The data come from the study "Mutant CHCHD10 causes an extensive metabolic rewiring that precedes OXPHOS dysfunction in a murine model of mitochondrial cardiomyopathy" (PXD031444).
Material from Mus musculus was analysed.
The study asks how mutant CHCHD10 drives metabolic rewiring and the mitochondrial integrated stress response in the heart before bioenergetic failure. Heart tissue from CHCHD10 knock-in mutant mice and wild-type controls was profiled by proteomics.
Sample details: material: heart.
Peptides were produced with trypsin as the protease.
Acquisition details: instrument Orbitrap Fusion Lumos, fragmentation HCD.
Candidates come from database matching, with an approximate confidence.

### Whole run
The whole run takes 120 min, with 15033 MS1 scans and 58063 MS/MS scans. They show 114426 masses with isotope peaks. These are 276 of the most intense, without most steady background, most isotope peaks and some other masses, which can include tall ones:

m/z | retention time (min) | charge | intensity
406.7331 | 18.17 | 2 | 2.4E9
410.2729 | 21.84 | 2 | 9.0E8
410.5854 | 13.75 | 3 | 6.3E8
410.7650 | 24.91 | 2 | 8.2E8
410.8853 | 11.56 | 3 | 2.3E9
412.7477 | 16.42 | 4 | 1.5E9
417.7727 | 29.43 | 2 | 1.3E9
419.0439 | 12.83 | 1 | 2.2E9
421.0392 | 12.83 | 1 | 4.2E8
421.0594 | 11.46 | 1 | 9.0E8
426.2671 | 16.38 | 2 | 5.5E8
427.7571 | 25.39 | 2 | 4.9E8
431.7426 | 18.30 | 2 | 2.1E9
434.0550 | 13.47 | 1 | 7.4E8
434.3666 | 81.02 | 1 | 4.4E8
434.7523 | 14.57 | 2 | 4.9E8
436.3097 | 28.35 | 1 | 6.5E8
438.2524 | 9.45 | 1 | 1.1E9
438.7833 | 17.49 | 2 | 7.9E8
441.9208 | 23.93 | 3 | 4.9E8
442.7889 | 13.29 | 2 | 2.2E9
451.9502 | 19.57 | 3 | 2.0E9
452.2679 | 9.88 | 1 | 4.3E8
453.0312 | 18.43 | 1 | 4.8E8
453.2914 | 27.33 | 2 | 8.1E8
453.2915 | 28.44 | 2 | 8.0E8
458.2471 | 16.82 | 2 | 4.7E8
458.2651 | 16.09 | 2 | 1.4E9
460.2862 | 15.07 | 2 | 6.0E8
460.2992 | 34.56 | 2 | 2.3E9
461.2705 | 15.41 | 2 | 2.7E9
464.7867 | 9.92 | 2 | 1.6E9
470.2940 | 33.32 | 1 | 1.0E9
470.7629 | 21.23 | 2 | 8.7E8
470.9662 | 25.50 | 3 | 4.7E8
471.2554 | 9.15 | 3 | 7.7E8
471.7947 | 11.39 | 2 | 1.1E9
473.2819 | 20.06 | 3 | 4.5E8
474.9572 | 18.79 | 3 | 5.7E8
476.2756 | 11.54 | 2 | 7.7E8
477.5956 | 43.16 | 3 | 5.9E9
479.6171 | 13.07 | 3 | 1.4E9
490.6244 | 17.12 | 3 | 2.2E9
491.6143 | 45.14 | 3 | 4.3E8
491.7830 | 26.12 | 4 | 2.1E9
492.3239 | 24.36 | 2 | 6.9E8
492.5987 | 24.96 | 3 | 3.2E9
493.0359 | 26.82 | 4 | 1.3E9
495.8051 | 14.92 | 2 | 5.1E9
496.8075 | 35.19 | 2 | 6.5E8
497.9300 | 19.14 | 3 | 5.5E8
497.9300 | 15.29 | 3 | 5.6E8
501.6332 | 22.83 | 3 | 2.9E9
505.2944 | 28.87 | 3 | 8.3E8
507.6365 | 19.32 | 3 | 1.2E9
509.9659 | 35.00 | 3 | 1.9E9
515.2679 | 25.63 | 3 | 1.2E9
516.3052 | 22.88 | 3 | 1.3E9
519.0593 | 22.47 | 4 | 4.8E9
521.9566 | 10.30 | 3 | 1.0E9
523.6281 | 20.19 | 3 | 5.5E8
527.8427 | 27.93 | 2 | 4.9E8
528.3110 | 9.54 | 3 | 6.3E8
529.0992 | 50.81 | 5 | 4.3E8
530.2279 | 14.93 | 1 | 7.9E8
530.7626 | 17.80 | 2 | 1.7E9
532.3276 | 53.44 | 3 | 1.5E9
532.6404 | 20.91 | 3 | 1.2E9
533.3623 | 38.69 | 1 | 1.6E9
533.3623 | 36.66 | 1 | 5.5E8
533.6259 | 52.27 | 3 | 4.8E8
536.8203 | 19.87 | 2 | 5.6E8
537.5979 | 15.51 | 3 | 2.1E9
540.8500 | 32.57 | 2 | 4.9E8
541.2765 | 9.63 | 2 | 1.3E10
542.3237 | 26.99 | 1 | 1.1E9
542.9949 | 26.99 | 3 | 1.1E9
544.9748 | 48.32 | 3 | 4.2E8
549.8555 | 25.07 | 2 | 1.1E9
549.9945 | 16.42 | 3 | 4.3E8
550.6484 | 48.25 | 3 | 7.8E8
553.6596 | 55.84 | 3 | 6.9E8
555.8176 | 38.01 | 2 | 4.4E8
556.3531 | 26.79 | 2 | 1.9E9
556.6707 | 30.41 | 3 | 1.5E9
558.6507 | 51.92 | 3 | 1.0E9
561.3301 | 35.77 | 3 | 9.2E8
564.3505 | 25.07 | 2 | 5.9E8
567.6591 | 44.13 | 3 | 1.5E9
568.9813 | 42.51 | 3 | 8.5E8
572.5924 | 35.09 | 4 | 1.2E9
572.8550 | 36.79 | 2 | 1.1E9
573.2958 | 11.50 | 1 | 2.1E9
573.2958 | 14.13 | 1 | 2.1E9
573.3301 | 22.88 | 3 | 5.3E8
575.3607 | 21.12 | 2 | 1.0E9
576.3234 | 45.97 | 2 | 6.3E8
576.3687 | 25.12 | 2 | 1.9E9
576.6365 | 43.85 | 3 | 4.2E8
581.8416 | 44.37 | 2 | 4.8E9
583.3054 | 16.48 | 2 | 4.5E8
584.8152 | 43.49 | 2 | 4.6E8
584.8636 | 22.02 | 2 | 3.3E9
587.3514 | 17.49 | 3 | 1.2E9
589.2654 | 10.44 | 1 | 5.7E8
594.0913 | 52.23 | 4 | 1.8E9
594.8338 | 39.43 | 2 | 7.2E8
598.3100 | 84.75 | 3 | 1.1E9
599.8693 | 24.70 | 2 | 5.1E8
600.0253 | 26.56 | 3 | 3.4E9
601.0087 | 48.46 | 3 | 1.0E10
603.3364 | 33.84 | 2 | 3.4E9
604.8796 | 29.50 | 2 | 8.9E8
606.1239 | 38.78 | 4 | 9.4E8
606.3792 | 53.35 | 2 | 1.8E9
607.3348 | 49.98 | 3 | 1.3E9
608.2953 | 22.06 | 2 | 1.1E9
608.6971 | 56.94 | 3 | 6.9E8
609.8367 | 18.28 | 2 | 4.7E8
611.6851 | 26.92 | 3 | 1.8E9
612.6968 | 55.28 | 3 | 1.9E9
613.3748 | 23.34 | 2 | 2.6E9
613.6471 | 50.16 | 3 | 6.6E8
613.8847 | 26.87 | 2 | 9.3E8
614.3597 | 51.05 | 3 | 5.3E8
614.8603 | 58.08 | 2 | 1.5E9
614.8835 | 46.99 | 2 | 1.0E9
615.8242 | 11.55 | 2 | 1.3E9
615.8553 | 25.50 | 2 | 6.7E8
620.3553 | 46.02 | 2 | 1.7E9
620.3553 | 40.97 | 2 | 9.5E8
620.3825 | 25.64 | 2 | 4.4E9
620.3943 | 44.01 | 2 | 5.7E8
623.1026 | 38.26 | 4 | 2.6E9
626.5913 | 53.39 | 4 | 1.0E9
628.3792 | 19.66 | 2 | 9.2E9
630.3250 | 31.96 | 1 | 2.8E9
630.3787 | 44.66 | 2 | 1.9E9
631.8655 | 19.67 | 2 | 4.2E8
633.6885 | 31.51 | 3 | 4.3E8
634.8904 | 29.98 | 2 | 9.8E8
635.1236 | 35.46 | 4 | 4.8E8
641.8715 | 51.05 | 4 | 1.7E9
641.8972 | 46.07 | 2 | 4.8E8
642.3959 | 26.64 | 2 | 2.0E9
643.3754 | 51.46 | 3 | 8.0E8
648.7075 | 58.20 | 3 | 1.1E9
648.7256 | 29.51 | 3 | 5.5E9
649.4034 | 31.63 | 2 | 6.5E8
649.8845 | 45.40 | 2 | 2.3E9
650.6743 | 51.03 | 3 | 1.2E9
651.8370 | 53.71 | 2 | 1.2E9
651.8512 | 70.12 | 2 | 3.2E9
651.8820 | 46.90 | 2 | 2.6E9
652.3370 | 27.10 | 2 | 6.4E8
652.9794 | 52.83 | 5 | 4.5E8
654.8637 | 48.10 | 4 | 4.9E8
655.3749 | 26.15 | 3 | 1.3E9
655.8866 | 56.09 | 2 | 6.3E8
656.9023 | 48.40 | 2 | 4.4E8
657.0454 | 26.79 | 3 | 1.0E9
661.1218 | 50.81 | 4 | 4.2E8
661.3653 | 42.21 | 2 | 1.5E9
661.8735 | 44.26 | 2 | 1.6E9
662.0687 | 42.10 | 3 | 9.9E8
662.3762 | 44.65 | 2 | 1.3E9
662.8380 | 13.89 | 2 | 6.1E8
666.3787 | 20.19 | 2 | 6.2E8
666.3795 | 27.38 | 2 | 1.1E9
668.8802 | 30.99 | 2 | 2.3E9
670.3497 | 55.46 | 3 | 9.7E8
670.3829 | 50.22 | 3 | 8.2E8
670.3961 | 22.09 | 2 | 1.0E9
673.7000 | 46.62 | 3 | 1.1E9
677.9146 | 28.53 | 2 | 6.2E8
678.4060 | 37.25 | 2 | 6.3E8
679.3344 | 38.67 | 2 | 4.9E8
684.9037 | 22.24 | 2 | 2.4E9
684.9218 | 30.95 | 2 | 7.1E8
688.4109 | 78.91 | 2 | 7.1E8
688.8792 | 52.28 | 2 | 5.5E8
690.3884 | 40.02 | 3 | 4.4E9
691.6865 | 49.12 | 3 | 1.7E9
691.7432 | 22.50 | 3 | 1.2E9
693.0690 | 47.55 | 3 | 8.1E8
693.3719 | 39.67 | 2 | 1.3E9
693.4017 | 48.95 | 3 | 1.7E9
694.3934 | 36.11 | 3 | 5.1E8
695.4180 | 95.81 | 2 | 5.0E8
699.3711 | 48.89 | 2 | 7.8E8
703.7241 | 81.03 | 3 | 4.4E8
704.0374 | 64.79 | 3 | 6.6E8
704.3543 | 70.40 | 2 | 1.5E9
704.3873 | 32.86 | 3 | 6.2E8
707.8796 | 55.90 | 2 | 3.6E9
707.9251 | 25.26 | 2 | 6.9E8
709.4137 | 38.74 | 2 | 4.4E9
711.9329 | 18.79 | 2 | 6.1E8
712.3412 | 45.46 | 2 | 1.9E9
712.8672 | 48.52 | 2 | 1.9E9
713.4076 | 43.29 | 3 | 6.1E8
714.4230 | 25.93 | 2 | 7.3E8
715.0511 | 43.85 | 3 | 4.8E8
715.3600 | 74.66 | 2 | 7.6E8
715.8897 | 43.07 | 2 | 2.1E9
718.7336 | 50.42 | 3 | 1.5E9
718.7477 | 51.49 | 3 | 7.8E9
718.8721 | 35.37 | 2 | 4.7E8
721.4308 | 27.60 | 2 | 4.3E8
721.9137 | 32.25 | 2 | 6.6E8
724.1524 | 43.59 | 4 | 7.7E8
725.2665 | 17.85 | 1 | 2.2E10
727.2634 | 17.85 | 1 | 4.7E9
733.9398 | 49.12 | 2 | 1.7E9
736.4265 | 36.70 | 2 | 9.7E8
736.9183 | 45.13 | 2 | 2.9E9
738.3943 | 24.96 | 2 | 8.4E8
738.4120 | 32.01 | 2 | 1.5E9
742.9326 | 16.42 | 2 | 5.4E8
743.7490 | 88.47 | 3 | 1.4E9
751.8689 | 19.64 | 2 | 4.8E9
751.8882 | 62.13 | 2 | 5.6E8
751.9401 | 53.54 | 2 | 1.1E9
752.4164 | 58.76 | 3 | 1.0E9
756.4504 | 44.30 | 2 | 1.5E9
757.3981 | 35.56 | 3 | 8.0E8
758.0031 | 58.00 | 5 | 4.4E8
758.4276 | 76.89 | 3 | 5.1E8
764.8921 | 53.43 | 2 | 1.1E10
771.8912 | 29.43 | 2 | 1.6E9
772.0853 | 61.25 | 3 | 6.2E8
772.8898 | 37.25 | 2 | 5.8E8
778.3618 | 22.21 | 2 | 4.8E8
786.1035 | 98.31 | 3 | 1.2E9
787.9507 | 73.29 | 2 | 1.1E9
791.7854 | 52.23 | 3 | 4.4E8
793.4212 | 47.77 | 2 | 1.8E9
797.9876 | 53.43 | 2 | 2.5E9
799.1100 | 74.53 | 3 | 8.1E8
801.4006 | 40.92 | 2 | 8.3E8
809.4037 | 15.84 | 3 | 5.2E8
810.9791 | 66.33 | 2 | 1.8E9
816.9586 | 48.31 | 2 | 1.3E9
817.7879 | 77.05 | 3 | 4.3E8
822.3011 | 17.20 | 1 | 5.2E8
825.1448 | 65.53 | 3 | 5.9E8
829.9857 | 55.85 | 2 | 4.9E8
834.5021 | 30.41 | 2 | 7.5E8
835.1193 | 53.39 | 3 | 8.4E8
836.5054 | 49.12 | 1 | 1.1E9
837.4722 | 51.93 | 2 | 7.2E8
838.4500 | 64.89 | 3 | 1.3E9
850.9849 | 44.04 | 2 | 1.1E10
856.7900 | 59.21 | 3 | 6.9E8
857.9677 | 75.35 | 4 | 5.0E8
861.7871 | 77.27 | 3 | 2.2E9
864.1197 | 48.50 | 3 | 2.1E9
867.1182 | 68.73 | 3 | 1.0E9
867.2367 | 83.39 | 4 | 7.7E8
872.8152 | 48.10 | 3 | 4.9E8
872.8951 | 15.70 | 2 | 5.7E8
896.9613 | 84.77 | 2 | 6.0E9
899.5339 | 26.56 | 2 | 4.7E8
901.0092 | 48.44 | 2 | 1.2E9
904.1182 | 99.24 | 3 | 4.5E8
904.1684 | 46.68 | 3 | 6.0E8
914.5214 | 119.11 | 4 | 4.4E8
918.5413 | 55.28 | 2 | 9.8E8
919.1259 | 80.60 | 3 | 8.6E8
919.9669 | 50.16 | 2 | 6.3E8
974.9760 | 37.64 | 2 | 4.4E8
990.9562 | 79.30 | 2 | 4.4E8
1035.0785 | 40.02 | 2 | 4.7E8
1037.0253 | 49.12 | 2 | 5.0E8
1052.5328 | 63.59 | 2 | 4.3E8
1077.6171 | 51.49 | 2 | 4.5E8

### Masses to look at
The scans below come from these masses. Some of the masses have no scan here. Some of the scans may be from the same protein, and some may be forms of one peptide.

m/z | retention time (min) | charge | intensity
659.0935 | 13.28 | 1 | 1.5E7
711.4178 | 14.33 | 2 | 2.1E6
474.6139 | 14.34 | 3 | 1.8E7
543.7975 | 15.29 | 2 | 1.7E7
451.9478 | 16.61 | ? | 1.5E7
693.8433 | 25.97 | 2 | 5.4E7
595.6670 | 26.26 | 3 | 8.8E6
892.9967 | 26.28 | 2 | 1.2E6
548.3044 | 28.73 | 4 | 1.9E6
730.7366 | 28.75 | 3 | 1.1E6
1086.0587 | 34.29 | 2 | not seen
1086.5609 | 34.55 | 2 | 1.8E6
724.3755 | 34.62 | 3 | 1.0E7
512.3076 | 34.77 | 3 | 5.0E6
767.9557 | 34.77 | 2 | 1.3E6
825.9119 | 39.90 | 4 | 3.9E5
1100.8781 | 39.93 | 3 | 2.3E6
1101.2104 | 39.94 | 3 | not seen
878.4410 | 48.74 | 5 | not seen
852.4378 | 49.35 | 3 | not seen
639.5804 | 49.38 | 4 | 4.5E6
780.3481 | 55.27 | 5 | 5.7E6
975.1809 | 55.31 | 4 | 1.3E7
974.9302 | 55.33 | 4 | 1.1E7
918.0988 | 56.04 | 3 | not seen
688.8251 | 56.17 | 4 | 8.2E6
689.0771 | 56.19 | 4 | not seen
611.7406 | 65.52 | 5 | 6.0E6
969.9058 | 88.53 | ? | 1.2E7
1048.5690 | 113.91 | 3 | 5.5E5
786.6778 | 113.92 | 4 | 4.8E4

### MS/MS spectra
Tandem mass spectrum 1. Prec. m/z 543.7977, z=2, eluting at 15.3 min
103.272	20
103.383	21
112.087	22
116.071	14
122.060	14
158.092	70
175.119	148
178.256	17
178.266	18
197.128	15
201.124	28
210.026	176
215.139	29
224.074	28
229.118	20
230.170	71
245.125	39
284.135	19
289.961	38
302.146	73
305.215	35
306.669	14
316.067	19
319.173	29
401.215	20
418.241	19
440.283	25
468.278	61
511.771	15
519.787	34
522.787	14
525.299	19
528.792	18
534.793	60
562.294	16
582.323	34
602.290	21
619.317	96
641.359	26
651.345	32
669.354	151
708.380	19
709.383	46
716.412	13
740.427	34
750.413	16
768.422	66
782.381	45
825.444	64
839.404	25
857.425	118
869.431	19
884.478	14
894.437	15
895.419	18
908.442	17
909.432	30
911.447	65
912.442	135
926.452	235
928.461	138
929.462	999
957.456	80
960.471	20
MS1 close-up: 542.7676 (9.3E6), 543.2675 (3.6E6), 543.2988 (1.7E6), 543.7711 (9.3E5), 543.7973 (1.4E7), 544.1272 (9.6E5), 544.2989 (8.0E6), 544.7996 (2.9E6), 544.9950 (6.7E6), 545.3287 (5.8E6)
Interpretation: [+304.2071]-YGGSVGSR 99%
Protein: UBX domain-containing protein 1 (Ubxn1, Q922Y1)
Matched peaks:
112.09	immonium R-NH3
158.09	y1-NH3
175.12	y1
245.13	y2-NH3
302.15	y3-NH3
305.22	intact tag
319.17	y3
401.22	y4-NH3
418.24	y4
440.28	a1
468.28	b1
525.30	b2
534.79	p-H2O++
562.29	y6
582.32	b3
602.29	y7-NH3
619.32	y7
641.36	a4
651.35	b4-H2O
669.35	b4
740.43	a5
750.41	b5-H2O
768.42	b5
825.44	b6

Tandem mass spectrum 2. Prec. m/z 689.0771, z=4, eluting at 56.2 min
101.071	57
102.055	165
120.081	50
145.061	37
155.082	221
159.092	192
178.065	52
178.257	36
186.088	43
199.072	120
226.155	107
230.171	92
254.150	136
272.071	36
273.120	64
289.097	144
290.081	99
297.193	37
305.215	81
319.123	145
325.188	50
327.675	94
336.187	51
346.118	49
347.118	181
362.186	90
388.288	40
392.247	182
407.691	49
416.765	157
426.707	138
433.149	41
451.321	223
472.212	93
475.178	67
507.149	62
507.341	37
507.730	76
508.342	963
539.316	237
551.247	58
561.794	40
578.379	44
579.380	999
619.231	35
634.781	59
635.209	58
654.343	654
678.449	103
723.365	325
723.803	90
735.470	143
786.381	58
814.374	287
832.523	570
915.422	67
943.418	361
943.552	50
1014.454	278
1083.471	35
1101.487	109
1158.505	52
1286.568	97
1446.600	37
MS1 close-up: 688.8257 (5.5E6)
Interpretation: [+304.2071]-SFDC[+57.0215]EASGQC[+57.0215]WC[+57.0215]QPGVAGK[+304.2071] isolated at M+1 99%
Protein: Laminin subunit alpha-2 (Lama2, Q60675)
Matched peaks:
101.07	immonium Q
102.06	immonium E
120.08	immonium F
145.06	SG internal
155.08	PG internal
159.09	immonium W
186.09	GQ internal
254.15	PGV internal
272.07	C[+57.0215]E-H2O internal
273.12	SGQ internal
289.10	QC[+57.0215] internal
290.08	C[+57.0215]E internal
305.22	intact tag
319.12	C[+57.0215]W-CO internal
325.19	PGVA internal
346.12	GQC[+57.0215] internal
347.12	C[+57.0215]W internal
392.25	b1
416.77	y6++
433.15	SGQC[+57.0215] internal
451.32	y1
475.18	QC[+57.0215]W internal
507.15	C[+57.0215]WC[+57.0215] internal
508.34	y2
539.32	b2
579.38	y3
635.21	QC[+57.0215]WC[+57.0215] internal
654.34	b3
678.45	y4
735.47	y5
786.38	a4
814.37	b4
832.52	y6
915.42	a5
943.42	b5
943.55	y7-NH3
1014.45	b6
1083.47	b7-H2O
1101.49	b7
1158.51	b8
1286.57	b9
1446.60	b10

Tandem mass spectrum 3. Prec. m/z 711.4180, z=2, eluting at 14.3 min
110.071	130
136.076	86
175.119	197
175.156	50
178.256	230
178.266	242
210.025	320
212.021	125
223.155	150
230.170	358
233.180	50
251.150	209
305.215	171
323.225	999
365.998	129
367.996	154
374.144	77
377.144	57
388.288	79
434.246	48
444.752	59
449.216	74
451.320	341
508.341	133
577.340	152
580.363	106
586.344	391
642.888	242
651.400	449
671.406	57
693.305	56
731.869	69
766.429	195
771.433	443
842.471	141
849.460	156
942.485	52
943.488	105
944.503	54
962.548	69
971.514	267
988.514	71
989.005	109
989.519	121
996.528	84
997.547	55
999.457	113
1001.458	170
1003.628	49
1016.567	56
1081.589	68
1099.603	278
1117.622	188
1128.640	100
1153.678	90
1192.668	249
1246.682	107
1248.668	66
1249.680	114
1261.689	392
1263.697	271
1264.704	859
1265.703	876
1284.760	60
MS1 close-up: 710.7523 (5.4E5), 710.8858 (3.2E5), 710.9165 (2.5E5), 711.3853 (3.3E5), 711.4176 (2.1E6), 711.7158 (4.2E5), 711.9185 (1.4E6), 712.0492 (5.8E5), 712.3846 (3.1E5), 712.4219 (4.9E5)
Interpretation: [+304.2071]-ELHSAEK[+304.2071] 75%; another sequence or form 25%
Protein: Dystrobrevin (Dtnb, G3UYM7), if the peptide is right
Matched peaks:
110.07	immonium H
305.22	intact tag
451.32	y1
580.36	y2
651.40	y3
771.43	b4
842.47	b5
971.51	b6

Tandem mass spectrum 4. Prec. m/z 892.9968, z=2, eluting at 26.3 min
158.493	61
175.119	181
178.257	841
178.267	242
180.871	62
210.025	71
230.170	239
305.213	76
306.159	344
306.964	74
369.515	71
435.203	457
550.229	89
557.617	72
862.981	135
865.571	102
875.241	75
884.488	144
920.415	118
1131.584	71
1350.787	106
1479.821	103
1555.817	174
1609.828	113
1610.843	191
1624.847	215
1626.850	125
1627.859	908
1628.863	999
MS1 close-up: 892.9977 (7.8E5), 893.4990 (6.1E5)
Interpretation: [+304.2071]-QK[+304.2071]LQEDEMR 99%
Protein: UBX domain-containing protein 1 (Ubxn1, Q922Y1)
Matched peaks:
175.12	y1
305.21	intact tag
306.16	y2
435.20	y3
550.23	y4
865.57	b2
884.49	p-NH3++
920.42	y7
1350.79	b6
1479.82	b7

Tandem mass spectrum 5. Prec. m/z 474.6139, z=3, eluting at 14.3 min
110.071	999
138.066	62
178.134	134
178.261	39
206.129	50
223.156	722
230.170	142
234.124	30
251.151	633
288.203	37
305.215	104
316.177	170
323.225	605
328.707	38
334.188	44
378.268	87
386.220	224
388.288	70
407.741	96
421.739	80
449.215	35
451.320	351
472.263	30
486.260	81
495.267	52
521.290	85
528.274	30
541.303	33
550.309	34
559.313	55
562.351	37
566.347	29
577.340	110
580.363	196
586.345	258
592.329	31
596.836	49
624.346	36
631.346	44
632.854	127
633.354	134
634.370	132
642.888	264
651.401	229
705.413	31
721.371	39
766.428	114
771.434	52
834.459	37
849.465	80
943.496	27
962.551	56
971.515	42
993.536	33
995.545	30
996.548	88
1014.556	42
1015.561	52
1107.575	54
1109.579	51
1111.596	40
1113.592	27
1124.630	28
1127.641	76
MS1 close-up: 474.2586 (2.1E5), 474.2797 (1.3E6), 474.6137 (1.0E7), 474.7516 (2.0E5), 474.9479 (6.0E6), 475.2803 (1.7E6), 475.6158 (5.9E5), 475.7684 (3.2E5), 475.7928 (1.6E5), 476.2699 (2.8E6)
Interpretation: [+304.2071]-ELHSAEK[+304.2071] 70%; another sequence or form 30%
Protein: Dystrobrevin (Dtnb, G3UYM7), if the peptide is right
Matched peaks:
110.07	immonium H
305.22	intact tag
386.22	b4++
421.74	b5++
451.32	y1
486.26	b6++
562.35	y2-H2O
580.36	y2
634.37	y3-NH3
651.40	y3
771.43	b4
971.52	b6

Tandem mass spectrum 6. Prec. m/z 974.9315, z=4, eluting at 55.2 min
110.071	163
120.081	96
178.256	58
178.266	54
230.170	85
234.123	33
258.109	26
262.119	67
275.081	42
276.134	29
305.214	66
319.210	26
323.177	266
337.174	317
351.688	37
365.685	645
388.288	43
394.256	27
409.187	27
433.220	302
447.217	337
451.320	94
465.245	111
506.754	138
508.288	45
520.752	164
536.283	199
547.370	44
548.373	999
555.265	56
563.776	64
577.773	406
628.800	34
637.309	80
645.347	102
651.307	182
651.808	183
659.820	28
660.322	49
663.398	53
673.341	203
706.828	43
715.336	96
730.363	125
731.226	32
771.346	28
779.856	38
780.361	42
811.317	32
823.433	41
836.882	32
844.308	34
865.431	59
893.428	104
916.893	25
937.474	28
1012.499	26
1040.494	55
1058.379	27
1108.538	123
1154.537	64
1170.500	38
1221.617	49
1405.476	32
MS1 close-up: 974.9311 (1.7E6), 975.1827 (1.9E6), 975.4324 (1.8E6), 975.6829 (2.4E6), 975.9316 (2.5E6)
Interpretation: [+304.2071]-C[+57.0215]AHGYFNFQEGGC[+57.0215]IAC[+57.0215]DC[+57.0215]SHLGNNC[+57.0215]DPK[+304.2071] 99%
Protein: Laminin subunit alpha-2 (Lama2, Q60675)
Matched peaks:
110.07	immonium H
120.08	immonium F
234.12	FN-CO internal
258.11	QE internal
262.12	FN internal
275.08	NC[+57.0215] internal
276.13	FQ internal
305.21	intact tag
337.17	b3++
365.69	b4++
409.19	FNF internal
447.22	b5++
451.32	y1
465.25	b1
508.29	a2
520.75	b6++
536.28	b2
548.37	y2
577.77	b7++
645.35	a3
651.31	b8++
651.81	b8++ isotope
663.40	y3
673.34	b3
706.83	b9-NH3++
715.34	b9++
730.36	b4
771.35	b10-NH3++
779.86	b10++
780.36	b10++ isotope
823.43	y4
836.88	b12++
865.43	a5
893.43	b5
916.89	b13++
937.47	y5
1012.50	a6
1040.49	b6
1108.54	y7
1154.54	b7
1221.62	y8

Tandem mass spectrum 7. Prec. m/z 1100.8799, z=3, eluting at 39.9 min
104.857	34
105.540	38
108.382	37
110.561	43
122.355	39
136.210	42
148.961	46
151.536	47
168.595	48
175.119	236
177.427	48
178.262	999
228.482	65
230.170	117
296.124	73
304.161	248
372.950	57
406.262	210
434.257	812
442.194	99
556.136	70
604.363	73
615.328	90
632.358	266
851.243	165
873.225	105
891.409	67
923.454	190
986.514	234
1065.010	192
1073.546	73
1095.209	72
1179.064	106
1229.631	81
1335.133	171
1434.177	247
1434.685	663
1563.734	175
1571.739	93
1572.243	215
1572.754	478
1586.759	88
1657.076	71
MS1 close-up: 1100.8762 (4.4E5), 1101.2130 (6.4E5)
Interpretation: [+304.2071]-EPTPSEQVGPEGSGSAAGESRPILTEEER 90%
Protein: UBX domain-containing protein 1 (Ubxn1, Q922Y1)
Matched peaks:
175.12	y1
304.16	y2
406.26	a1
434.26	b1
442.19	PSEQ internal
604.36	a3
615.33	y10++
632.36	b3
923.45	y18++
986.51	y8
1065.01	y21++
1073.55	b7
1095.21	p-NH3+++
1229.63	b9
1335.13	y26++
1434.18	y28++
1434.69	y28++ isotope

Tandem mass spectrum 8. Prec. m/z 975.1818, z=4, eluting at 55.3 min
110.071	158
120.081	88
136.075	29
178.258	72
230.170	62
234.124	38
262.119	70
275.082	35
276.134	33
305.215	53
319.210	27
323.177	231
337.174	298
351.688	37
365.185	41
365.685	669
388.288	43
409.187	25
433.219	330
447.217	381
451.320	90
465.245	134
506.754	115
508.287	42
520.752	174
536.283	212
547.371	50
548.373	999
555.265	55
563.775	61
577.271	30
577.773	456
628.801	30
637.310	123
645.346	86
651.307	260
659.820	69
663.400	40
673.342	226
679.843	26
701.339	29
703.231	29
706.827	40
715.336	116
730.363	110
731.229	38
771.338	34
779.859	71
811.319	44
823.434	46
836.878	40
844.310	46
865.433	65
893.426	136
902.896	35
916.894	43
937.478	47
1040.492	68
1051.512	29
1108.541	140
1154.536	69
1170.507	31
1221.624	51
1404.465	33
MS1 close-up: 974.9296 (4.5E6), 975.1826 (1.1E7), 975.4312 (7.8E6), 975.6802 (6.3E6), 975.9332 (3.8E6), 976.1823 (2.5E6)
Interpretation: [+304.2071]-C[+57.0215]AHGYFNFQEGGC[+57.0215]IAC[+57.0215]DC[+57.0215]SHLGNNC[+57.0215]DPK[+304.2071] isolated at M+1 99%
Protein: Laminin subunit alpha-2 (Lama2, Q60675)
Matched peaks:
110.07	immonium H
120.08	immonium F
136.08	immonium Y
234.12	FN-CO internal
262.12	FN internal
275.08	NC[+57.0215] internal
276.13	FQ internal
305.22	intact tag
337.17	b3++
365.69	b4++
409.19	FNF internal
447.22	b5++
451.32	y1
465.25	b1
508.29	a2
520.75	b6++
536.28	b2
548.37	y2
577.77	b7++
645.35	a3
651.31	b8++
663.40	y3
673.34	b3
679.84	y9++
706.83	b9-NH3++
715.34	b9++
730.36	b4
771.34	b10-NH3++
779.86	b10++
823.43	y4
836.88	b12++
865.43	a5
893.43	b5
916.89	b13++
937.48	y5
1040.49	b6
1051.51	y6
1108.54	y7
1154.54	b7
1221.62	y8

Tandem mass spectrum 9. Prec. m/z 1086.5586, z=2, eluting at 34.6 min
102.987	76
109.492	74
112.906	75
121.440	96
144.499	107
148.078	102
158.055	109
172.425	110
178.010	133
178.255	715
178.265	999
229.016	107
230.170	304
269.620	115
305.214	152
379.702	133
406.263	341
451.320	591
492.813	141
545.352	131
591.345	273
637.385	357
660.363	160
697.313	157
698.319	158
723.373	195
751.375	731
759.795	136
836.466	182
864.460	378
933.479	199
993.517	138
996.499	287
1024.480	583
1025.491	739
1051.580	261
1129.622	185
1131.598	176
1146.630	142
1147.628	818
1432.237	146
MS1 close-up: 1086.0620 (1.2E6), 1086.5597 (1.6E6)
Interpretation: [+304.2071]-TGQC[+57.0215]IC[+57.0215]PPNTTGEK[+304.2071] isolated at M+1 99%
Protein: Laminin subunit alpha-2 (Lama2, Q60675)
Matched peaks:
305.21	intact tag
406.26	b1
451.32	y1
591.35	b3
637.39	y3
751.38	b4
836.47	a5
864.46	b5
996.50	a6
1024.48	b6
1025.49	b6 isotope
1129.62	y8-H2O
1147.63	y8

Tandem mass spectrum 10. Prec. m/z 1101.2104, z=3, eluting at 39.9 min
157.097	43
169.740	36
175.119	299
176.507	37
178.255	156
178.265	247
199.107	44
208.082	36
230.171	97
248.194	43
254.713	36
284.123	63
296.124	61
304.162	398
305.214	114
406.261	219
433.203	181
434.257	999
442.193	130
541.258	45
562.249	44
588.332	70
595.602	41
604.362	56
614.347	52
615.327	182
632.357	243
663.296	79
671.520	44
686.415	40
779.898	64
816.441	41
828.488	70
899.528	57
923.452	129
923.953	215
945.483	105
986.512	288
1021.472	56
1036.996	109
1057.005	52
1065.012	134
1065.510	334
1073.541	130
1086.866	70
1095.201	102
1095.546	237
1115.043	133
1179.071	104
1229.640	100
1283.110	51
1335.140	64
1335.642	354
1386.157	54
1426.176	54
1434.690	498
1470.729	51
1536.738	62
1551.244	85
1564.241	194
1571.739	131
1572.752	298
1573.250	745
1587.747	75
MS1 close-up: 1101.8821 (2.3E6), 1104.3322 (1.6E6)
Interpretation: not identified

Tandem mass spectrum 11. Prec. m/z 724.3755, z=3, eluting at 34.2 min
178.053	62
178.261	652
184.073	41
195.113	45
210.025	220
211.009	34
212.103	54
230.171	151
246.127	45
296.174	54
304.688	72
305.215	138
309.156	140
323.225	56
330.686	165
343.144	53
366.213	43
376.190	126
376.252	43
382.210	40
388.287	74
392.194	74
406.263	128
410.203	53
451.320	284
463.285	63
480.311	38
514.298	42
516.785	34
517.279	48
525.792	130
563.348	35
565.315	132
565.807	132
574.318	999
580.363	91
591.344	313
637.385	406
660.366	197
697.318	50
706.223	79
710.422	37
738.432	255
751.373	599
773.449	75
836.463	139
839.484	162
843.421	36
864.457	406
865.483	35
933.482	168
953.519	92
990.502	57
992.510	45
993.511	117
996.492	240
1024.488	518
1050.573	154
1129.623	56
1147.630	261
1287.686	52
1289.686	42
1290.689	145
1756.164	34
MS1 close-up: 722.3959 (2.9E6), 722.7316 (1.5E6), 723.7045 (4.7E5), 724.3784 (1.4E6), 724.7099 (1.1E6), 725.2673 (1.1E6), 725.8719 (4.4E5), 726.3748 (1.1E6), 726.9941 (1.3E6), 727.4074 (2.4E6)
Interpretation: [+304.2071]-TGQC[+57.0215]IC[+57.0215]PPNTTGEK[+304.2071] 99%
Protein: Laminin subunit alpha-2 (Lama2, Q60675)
Matched peaks:
195.11	PP internal
212.10	PN internal
305.22	intact tag
309.16	PPN internal
406.26	b1
410.20	PPNT internal
451.32	y1
463.29	b2
516.79	y7-H2O++
517.28	y7-NH3++
525.79	y7++
563.35	a3
565.32	y8-H2O++
565.81	y8-NH3++
574.32	y8++
580.36	y2
591.34	b3
637.39	y3
738.43	y4
751.37	b4
836.46	a5
839.48	y5
864.46	b5
953.52	y6
996.49	a6
1024.49	b6
1050.57	y7
1129.62	y8-H2O
1147.63	y8

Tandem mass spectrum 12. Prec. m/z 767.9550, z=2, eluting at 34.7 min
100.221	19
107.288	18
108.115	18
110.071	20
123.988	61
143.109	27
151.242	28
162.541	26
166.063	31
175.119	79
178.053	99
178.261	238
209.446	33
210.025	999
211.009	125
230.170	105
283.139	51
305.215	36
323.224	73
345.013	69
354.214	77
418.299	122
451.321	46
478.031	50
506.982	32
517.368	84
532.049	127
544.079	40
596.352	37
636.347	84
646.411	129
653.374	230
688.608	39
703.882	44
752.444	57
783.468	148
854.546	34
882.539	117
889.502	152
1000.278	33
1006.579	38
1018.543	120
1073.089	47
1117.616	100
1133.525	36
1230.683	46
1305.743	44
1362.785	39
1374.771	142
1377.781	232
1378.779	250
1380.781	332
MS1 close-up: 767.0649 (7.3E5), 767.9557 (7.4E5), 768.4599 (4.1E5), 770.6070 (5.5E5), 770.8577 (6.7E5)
Interpretation: [+304.2071]-LVEHVPGQPVR 99%
Protein: Laminin subunit alpha-2 (Lama2, Q60675)
Matched peaks:
110.07	immonium H
175.12	y1
283.14	PGQ internal
305.22	intact tag
354.21	y3-NH3
418.30	b1
517.37	b2
636.35	y6-NH3
646.41	b3
653.37	y6
752.44	y7
783.47	b4
854.55	a5
882.54	b5
889.50	y8
1018.54	y9
1117.62	y10

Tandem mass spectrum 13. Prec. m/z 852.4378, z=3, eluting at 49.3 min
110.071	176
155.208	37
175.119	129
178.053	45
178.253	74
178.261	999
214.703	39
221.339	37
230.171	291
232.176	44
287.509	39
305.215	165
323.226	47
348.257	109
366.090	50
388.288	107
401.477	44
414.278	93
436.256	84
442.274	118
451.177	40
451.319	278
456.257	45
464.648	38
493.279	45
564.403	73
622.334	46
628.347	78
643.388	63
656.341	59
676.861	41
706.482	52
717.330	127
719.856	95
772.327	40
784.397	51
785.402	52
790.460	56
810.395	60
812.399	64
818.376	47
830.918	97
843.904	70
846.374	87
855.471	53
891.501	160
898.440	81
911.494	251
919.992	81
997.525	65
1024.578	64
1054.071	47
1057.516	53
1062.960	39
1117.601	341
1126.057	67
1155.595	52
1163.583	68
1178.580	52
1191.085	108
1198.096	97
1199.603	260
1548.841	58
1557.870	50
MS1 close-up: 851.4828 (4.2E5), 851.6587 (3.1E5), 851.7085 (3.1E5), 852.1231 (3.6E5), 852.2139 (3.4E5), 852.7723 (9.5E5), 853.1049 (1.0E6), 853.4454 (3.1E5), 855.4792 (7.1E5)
Interpretation: [+304.2071]-HC[+57.0215]DEC[+57.0215]K[+304.2071]PETFGLQLGR 99%
Protein: Laminin subunit alpha-2 (Lama2, Q60675)
Matched peaks:
110.07	immonium H
175.12	y1
305.22	intact tag
414.28	a1
442.27	b1
456.26	y4-NH3
643.39	y6
717.33	b3
719.86	b6++
790.46	y7
818.38	a4
846.37	b4
855.47	y12++
891.50	y8
919.99	y13++
1057.52	y15++
1117.60	y10
1191.09	b15++

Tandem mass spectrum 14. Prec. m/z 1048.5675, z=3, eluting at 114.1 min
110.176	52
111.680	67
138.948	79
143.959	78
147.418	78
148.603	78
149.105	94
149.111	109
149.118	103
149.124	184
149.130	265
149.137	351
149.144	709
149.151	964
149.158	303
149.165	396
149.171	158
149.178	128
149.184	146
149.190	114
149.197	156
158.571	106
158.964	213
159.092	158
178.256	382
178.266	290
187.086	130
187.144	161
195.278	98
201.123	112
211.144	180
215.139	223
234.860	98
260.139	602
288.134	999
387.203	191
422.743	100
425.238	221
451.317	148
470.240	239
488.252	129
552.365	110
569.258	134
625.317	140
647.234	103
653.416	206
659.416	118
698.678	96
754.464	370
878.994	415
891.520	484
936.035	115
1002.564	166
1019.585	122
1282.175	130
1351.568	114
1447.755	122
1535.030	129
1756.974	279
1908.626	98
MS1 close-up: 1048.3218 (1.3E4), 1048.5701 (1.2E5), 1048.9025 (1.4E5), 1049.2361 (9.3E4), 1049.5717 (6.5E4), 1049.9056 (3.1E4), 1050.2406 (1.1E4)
Interpretation: TWVTLSDEQTILPLVDEALQHTTTK[+304.2071] 90%
Protein: Laminin subunit alpha-2 (Lama2, Q60675)
Matched peaks:
159.09	immonium W
260.14	a2
288.13	b2
387.20	b3
425.24	PLVD internal
451.32	y1
470.24	b4-H2O
488.25	b4
552.37	y2
625.32	PLVDEA internal
653.42	y3
754.46	y4
878.99	y13++
891.52	y5
1002.56	y6-NH3
1019.59	y6
1447.76	y10
1756.97	y13

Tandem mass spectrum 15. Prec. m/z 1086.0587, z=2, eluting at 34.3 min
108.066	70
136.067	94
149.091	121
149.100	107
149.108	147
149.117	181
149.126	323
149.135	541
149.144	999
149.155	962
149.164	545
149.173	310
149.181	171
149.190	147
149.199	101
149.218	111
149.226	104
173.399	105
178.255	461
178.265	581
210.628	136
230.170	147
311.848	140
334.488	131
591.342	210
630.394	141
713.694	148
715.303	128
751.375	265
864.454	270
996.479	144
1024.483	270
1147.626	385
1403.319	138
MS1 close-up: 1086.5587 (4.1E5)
Same neutral mass as scan 11, in a different charge state and at about the same time. Recurring here: that scan's b3, b4, b5, b6 and y8.
Interpretation: [+304.2071]-TGQC[+57.0215]IC[+57.0215]PPNTTGEK[+304.2071] 90%
Protein: Laminin subunit alpha-2 (Lama2, Q60675)
Matched peaks:
591.34	b3
751.38	b4
864.45	b5
1024.48	b6
1147.63	y8

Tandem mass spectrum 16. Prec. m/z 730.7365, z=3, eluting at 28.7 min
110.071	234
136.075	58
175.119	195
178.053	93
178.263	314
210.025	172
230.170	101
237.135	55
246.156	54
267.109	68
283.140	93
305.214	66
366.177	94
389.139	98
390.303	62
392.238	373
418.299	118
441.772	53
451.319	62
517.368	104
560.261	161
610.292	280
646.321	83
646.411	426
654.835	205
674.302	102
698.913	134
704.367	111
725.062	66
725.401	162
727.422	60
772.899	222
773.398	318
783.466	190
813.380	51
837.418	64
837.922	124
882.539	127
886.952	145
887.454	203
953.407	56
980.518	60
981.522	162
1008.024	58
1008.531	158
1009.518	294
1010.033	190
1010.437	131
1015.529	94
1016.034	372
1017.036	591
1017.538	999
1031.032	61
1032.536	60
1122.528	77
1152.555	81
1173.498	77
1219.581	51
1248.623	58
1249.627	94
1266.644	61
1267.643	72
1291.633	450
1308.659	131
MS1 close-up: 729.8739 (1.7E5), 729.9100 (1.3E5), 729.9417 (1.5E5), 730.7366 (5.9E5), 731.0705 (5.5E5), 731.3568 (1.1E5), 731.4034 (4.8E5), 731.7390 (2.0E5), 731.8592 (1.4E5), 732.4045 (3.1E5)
Compared with scan 12, this peptide measures about 655.29 Da heavier. Shared peaks include that scan's b1, b2, b3, b4, b5 and y1. Shifted by that mass: that scan's y6 to 1308.66 (y11 here).
Interpretation: [+304.2071]-LVEHVPGQPVRNPQC[+57.0215]R 99%
Protein: Laminin subunit alpha-2 (Lama2, Q60675)
Matched peaks:
110.07	immonium H
175.12	y1
237.14	HV internal
267.11	EH internal
283.14	PGQ internal
305.21	intact tag
366.18	VEH internal
390.30	a1
392.24	b4++
418.30	b1
441.77	b5++
517.37	b2
560.26	y4
646.32	y11-NH3++
646.41	b3
654.84	y11++
674.30	y5
704.37	y12++
725.06	p-NH3+++
725.40	p-NH3+++ isotope
772.90	y13++
773.40	y13++ isotope
783.47	b4
813.38	y6-NH3
837.42	y14++
837.92	y14++ isotope
882.54	b5
886.95	y15++
887.45	y15++ isotope
1291.63	y11-NH3
1308.66	y11

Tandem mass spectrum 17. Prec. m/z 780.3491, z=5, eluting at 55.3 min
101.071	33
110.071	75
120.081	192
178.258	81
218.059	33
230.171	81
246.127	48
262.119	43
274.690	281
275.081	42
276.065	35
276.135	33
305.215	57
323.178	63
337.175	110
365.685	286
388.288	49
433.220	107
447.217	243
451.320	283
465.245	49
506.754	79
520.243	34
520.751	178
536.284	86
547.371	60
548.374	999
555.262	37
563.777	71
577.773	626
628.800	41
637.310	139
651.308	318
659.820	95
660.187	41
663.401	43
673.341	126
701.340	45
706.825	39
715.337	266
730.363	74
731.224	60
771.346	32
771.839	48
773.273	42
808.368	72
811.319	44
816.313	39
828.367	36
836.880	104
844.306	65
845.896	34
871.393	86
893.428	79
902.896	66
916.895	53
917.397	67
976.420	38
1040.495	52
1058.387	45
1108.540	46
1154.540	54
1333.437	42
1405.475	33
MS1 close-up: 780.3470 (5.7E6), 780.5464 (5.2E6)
Interpretation: [+304.2071]-C[+57.0215]AHGYFNFQEGGC[+57.0215]IAC[+57.0215]DC[+57.0215]SHLGNNC[+57.0215]DPK[+304.2071] isolated at M+1 99%
Protein: Laminin subunit alpha-2 (Lama2, Q60675)
Matched peaks:
101.07	immonium Q
110.07	immonium H
120.08	immonium F
218.06	GC[+57.0215] internal
262.12	FN internal
274.69	y2++
275.08	NC[+57.0215] internal
276.07	C[+57.0215]D internal
276.14	FQ internal
305.22	intact tag
337.18	b3++
365.69	b4++
447.22	b5++
451.32	y1
465.25	b1
520.75	b6++
536.28	b2
548.37	y2
577.77	b7++
651.31	b8++
663.40	y3
673.34	b3
706.83	b9-NH3++
715.34	b9++
730.36	b4
771.35	b10-NH3++
808.37	b11++
828.37	b12-NH3++
836.88	b12++
893.43	b5
916.90	b13++
917.40	b13++ isotope
976.42	y14++
1040.50	b6
1108.54	y7
1154.54	b7

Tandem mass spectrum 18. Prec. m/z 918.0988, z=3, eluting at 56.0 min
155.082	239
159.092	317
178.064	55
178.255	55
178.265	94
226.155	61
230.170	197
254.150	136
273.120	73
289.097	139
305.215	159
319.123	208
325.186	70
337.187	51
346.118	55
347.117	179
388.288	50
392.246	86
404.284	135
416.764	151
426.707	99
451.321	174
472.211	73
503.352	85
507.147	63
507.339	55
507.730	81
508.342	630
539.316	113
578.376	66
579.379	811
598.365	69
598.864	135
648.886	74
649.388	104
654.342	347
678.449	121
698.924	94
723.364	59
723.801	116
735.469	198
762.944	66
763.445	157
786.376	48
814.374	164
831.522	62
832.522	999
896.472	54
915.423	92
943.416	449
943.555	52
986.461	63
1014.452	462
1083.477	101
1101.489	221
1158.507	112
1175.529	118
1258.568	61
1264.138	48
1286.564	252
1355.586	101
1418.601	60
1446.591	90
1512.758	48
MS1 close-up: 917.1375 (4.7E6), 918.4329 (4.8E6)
Interpretation: [+304.2071]-SFDC[+57.0215]EASGQC[+57.0215]WC[+57.0215]QPGVAGK[+304.2071] 99%
Protein: Laminin subunit alpha-2 (Lama2, Q60675)
Matched peaks:
155.08	PG internal
159.09	immonium W
254.15	PGV internal
273.12	SGQ internal
289.10	QC[+57.0215] internal
305.22	intact tag
319.12	C[+57.0215]W-CO internal
325.19	PGVA internal
346.12	GQC[+57.0215] internal
347.12	C[+57.0215]W internal
392.25	b1
416.76	y6++
451.32	y1
507.15	C[+57.0215]WC[+57.0215] internal
508.34	y2
539.32	b2
579.38	y3
654.34	b3
678.45	y4
735.47	y5
786.38	a4
814.37	b4
832.52	y6
915.42	a5
943.42	b5
943.56	y7-NH3
986.46	a6
1014.45	b6
1083.48	b7-H2O
1101.49	b7
1158.51	b8
1258.57	a9
1286.56	b9
1418.60	a10
1446.59	b10

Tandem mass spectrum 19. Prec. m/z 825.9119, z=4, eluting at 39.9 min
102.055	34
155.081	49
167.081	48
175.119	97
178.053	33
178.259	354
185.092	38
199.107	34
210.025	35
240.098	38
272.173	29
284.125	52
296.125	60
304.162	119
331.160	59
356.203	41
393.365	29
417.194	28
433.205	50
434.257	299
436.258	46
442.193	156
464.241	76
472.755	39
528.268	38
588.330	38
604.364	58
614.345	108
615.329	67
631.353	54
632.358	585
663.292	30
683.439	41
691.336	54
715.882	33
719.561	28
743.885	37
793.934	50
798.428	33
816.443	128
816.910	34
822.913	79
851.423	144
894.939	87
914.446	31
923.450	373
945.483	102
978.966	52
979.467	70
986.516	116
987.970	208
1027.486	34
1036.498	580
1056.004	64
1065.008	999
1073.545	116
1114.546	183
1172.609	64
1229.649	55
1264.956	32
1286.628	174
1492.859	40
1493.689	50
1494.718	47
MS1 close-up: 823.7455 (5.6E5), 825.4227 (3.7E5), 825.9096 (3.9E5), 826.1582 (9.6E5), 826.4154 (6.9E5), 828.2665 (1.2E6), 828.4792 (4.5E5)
The same neutral mass as scan 7, in a different charge state and at about the same time. The peaks in common include that scan's b3, b7, y1, y2, y8, y10++, y18++ and y21++.
Interpretation: [+304.2071]-EPTPSEQVGPEGSGSAAGESRPILTEEER 99%
Protein: UBX domain-containing protein 1 (Ubxn1, Q922Y1)
Matched peaks:
102.06	immonium E
155.08	GP internal
167.08	PS-H2O internal
175.12	y1
185.09	PS internal
199.11	PT internal
284.13	GPE internal
304.16	y2
433.21	y3
434.26	b1
442.19	PSEQ internal
604.36	a3
614.35	b3-H2O
615.33	y10++
632.36	b3
663.29	y5
691.34	y20+++
743.89	y13++
798.43	b5-H2O
816.44	b5
822.91	y15++
851.42	y16++
894.94	y17++
914.45	y18-H2O++
923.45	y18++
945.48	b6
978.97	y19-H2O++
979.47	y19-NH3++
986.52	y8
987.97	y19++
1027.49	y20-H2O++
1036.50	y20++
1056.00	y21-H2O++
1065.01	y21++
1073.55	b7
1114.55	y22++
1172.61	b8

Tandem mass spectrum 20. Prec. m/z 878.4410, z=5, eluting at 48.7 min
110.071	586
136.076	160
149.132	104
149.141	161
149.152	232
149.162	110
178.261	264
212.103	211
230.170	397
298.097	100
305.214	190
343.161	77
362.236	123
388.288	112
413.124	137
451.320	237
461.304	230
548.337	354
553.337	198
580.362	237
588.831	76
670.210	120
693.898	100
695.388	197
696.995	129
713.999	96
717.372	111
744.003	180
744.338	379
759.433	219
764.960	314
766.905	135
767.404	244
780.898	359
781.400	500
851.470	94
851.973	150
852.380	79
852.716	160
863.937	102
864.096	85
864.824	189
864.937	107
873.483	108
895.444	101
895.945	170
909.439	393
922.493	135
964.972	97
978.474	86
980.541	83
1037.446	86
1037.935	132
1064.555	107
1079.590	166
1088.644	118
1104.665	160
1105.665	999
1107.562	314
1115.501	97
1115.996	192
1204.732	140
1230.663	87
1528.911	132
Interpretation: [+304.2071]-GVSPNYPRPC[+57.0215]QPC[+57.0215]HC[+57.0215]DPTGSLSEVC[+57.0215]VK[+304.2071]DEK[+304.2071] isolated at M+2 90%
Protein: Laminin subunit alpha-2 (Lama2, Q60675)
Matched peaks:
110.07	immonium H
136.08	immonium Y
305.21	intact tag
343.16	PTGS internal
362.24	b1
413.12	HC[+57.0215]D internal
451.32	y1
461.30	b2
548.34	b3
580.36	y2
670.21	PC[+57.0215]HC[+57.0215]D internal
693.90	y6++
695.39	y3
744.00	b16+++
744.34	b16+++ isotope
759.43	b5
780.90	b11++
781.40	b11++ isotope
851.47	y9++
851.97	y9++ isotope
909.44	b13++
922.49	b6
1115.50	b16++
1116.00	b16++ isotope

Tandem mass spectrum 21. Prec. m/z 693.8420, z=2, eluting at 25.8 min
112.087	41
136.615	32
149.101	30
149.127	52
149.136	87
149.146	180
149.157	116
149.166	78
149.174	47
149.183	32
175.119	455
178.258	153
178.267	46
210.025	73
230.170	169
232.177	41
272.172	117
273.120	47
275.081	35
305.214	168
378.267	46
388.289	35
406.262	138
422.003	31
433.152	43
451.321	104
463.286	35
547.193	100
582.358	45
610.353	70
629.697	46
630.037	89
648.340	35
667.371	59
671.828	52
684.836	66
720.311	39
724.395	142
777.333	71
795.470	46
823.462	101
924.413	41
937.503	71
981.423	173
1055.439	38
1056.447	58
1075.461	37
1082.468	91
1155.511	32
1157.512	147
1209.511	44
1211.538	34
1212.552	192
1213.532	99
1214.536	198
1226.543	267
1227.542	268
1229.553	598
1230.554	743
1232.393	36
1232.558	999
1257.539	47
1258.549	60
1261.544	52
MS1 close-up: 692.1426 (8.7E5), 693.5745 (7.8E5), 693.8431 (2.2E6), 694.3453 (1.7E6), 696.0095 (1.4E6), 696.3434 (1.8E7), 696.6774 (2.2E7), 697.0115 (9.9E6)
Interpretation: [+304.2071]-TGFGGVNC[+57.0215]DR 99%
Protein: Laminin subunit alpha-2 (Lama2, Q60675)
Matched peaks:
112.09	immonium R-NH3
175.12	y1
273.12	y2-NH3
305.21	intact tag
378.27	a1
406.26	b1
433.15	y3-NH3
463.29	b2
547.19	y4-NH3
582.36	a3
610.35	b3
667.37	b4
684.84	p-H2O++
720.31	y6
724.40	b5
777.33	y7
795.47	a6
823.46	b6
937.50	b7
981.42	y9
1212.55	b9

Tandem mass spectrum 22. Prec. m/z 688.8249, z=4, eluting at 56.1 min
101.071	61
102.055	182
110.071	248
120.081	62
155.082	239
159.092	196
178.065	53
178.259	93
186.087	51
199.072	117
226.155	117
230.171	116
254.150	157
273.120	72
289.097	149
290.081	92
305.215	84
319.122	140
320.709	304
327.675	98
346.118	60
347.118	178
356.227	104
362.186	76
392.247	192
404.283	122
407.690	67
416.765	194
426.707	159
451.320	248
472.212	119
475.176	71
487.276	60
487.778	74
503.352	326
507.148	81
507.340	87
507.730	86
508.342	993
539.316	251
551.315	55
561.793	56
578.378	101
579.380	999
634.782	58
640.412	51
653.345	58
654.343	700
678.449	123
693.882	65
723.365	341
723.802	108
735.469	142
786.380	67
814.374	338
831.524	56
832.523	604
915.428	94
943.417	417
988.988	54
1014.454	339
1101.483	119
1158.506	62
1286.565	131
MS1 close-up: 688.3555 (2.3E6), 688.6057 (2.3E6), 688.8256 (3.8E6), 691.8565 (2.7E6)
Same neutral mass as scan 18, at another charge and at about the same time. Shared peaks include that scan's b9, y1, y2, y3, y4, y5, y6 and y6++.
Interpretation: [+304.2071]-SFDC[+57.0215]EASGQC[+57.0215]WC[+57.0215]QPGVAGK[+304.2071] 99%
Protein: Laminin subunit alpha-2 (Lama2, Q60675)
Matched peaks:
101.07	immonium Q
102.06	immonium E
120.08	immonium F
155.08	PG internal
159.09	immonium W
186.09	GQ internal
254.15	PGV internal
273.12	SGQ internal
289.10	QC[+57.0215] internal
290.08	C[+57.0215]E internal
305.22	intact tag
319.12	C[+57.0215]W-CO internal
346.12	GQC[+57.0215] internal
347.12	C[+57.0215]W internal
392.25	b1
416.77	y6++
451.32	y1
475.18	QC[+57.0215]W internal
507.15	C[+57.0215]WC[+57.0215] internal
508.34	y2
539.32	b2
579.38	y3
654.34	b3
678.45	y4
735.47	y5
786.38	a4
814.37	b4
832.52	y6
915.43	a5
943.42	b5
1014.45	b6
1101.48	b7
1158.51	b8
1286.57	b9

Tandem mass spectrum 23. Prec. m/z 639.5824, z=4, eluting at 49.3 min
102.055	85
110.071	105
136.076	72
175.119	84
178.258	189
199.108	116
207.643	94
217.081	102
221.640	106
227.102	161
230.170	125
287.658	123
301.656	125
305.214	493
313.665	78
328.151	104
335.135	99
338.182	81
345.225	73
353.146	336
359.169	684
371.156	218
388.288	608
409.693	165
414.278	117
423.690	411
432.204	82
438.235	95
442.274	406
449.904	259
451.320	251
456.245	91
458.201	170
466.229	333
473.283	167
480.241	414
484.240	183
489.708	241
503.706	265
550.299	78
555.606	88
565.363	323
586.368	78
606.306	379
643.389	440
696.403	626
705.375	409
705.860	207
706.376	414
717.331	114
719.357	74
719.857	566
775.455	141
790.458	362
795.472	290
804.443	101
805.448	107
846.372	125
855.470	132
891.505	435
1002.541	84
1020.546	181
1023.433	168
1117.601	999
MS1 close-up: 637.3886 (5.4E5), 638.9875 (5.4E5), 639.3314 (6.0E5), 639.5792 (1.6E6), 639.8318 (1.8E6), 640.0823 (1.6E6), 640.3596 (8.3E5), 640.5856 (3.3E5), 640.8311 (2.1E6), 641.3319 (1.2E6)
The same neutral mass as scan 13, in a different charge state and at about the same time. The peaks in common include scan 13's b4, b6++, y1, y6, y7, y8, y10 and y12++.
Interpretation: [+304.2071]-HC[+57.0215]DEC[+57.0215]K[+304.2071]PETFGLQLGR 99%
Protein: Laminin subunit alpha-2 (Lama2, Q60675)
Matched peaks:
102.06	immonium E
110.07	immonium H
175.12	y1
199.11	PE-CO internal
221.64	b1++
227.10	PE internal
301.66	b2++
305.21	intact tag
328.15	PET internal
345.23	y3
359.17	b3++
414.28	a1
423.69	b4++
442.27	b1
473.28	y4
480.24	b6+++
503.71	b5++
550.30	y10-H2O++
555.61	b8+++
586.37	y5
643.39	y6
717.33	b3
719.86	b6++
775.46	y11++
790.46	y7
846.37	b4
855.47	y12++
891.51	y8
1002.54	y9-H2O
1020.55	y9
1117.60	y10

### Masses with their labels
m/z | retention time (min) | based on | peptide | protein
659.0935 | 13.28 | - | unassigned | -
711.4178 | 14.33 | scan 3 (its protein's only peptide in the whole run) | [+304.2071]-ELHSAEK[+304.2071] (uncertain) | Dtnb, if the peptide is right (rests on one peptide)
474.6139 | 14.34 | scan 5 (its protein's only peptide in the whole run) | [+304.2071]-ELHSAEK[+304.2071] (uncertain) | Dtnb, if the peptide is right (rests on one peptide)
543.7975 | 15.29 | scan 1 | [+304.2071]-YGGSVGSR | Ubxn1
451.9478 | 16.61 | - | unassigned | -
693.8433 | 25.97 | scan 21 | [+304.2071]-TGFGGVNC[+57.0215]DR | Lama2
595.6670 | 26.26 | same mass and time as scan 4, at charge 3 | [+304.2071]-QK[+304.2071]LQEDEMR | Ubxn1
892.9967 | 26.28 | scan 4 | [+304.2071]-QK[+304.2071]LQEDEMR | Ubxn1
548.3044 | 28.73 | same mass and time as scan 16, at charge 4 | [+304.2071]-LVEHVPGQPVRNPQC[+57.0215]R | Lama2
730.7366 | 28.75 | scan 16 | [+304.2071]-LVEHVPGQPVRNPQC[+57.0215]R | Lama2
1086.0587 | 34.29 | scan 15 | [+304.2071]-TGQC[+57.0215]IC[+57.0215]PPNTTGEK[+304.2071] | Lama2
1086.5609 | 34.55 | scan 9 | [+304.2071]-TGQC[+57.0215]IC[+57.0215]PPNTTGEK[+304.2071] isolated at M+1 | Lama2
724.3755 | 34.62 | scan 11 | [+304.2071]-TGQC[+57.0215]IC[+57.0215]PPNTTGEK[+304.2071] | Lama2
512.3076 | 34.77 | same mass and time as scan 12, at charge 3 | [+304.2071]-LVEHVPGQPVR | Lama2
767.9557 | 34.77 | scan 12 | [+304.2071]-LVEHVPGQPVR | Lama2
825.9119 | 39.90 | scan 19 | [+304.2071]-EPTPSEQVGPEGSGSAAGESRPILTEEER | Ubxn1
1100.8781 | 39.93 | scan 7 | [+304.2071]-EPTPSEQVGPEGSGSAAGESRPILTEEER | Ubxn1
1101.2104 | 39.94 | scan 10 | unassigned | -
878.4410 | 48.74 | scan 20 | [+304.2071]-GVSPNYPRPC[+57.0215]QPC[+57.0215]HC[+57.0215]DPTGSLSEVC[+57.0215]VK[+304.2071]DEK[+304.2071] isolated at M+2 | Lama2
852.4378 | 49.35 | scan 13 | [+304.2071]-HC[+57.0215]DEC[+57.0215]K[+304.2071]PETFGLQLGR | Lama2
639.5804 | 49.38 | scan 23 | [+304.2071]-HC[+57.0215]DEC[+57.0215]K[+304.2071]PETFGLQLGR | Lama2
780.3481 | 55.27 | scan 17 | [+304.2071]-C[+57.0215]AHGYFNFQEGGC[+57.0215]IAC[+57.0215]DC[+57.0215]SHLGNNC[+57.0215]DPK[+304.2071] isolated at M+1 | Lama2
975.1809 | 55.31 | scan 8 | [+304.2071]-C[+57.0215]AHGYFNFQEGGC[+57.0215]IAC[+57.0215]DC[+57.0215]SHLGNNC[+57.0215]DPK[+304.2071] isolated at M+1 | Lama2
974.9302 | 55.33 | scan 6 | [+304.2071]-C[+57.0215]AHGYFNFQEGGC[+57.0215]IAC[+57.0215]DC[+57.0215]SHLGNNC[+57.0215]DPK[+304.2071] | Lama2
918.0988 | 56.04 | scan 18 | [+304.2071]-SFDC[+57.0215]EASGQC[+57.0215]WC[+57.0215]QPGVAGK[+304.2071] | Lama2
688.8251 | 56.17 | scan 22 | [+304.2071]-SFDC[+57.0215]EASGQC[+57.0215]WC[+57.0215]QPGVAGK[+304.2071] | Lama2
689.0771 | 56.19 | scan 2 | [+304.2071]-SFDC[+57.0215]EASGQC[+57.0215]WC[+57.0215]QPGVAGK[+304.2071] isolated at M+1 | Lama2
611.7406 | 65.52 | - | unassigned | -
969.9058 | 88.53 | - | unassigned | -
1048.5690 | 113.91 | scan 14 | TWVTLSDEQTILPLVDEALQHTTTK[+304.2071] | Lama2
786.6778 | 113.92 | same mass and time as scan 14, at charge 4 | TWVTLSDEQTILPLVDEALQHTTTK[+304.2071] | Lama2

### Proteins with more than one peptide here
- Scans 1, 4, 7 and 19: 3 peptides of UBX domain-containing protein 1 (Ubxn1, Q922Y1). These scans cover residues 63-91, 136-144 and 179-186 of its 297 residues.
- Scans 2, 6, 8, 9, 11, 12, 13, 14, 15, 16, 17, 18, 20, 21, 22 and 23: 9 peptides of Laminin subunit alpha-2 (Lama2, Q60675). These scans cover residues 65-80, 398-427, 442-451, 943-958, 972-990, 995-1036 and 1180-1204 of its 3118 residues.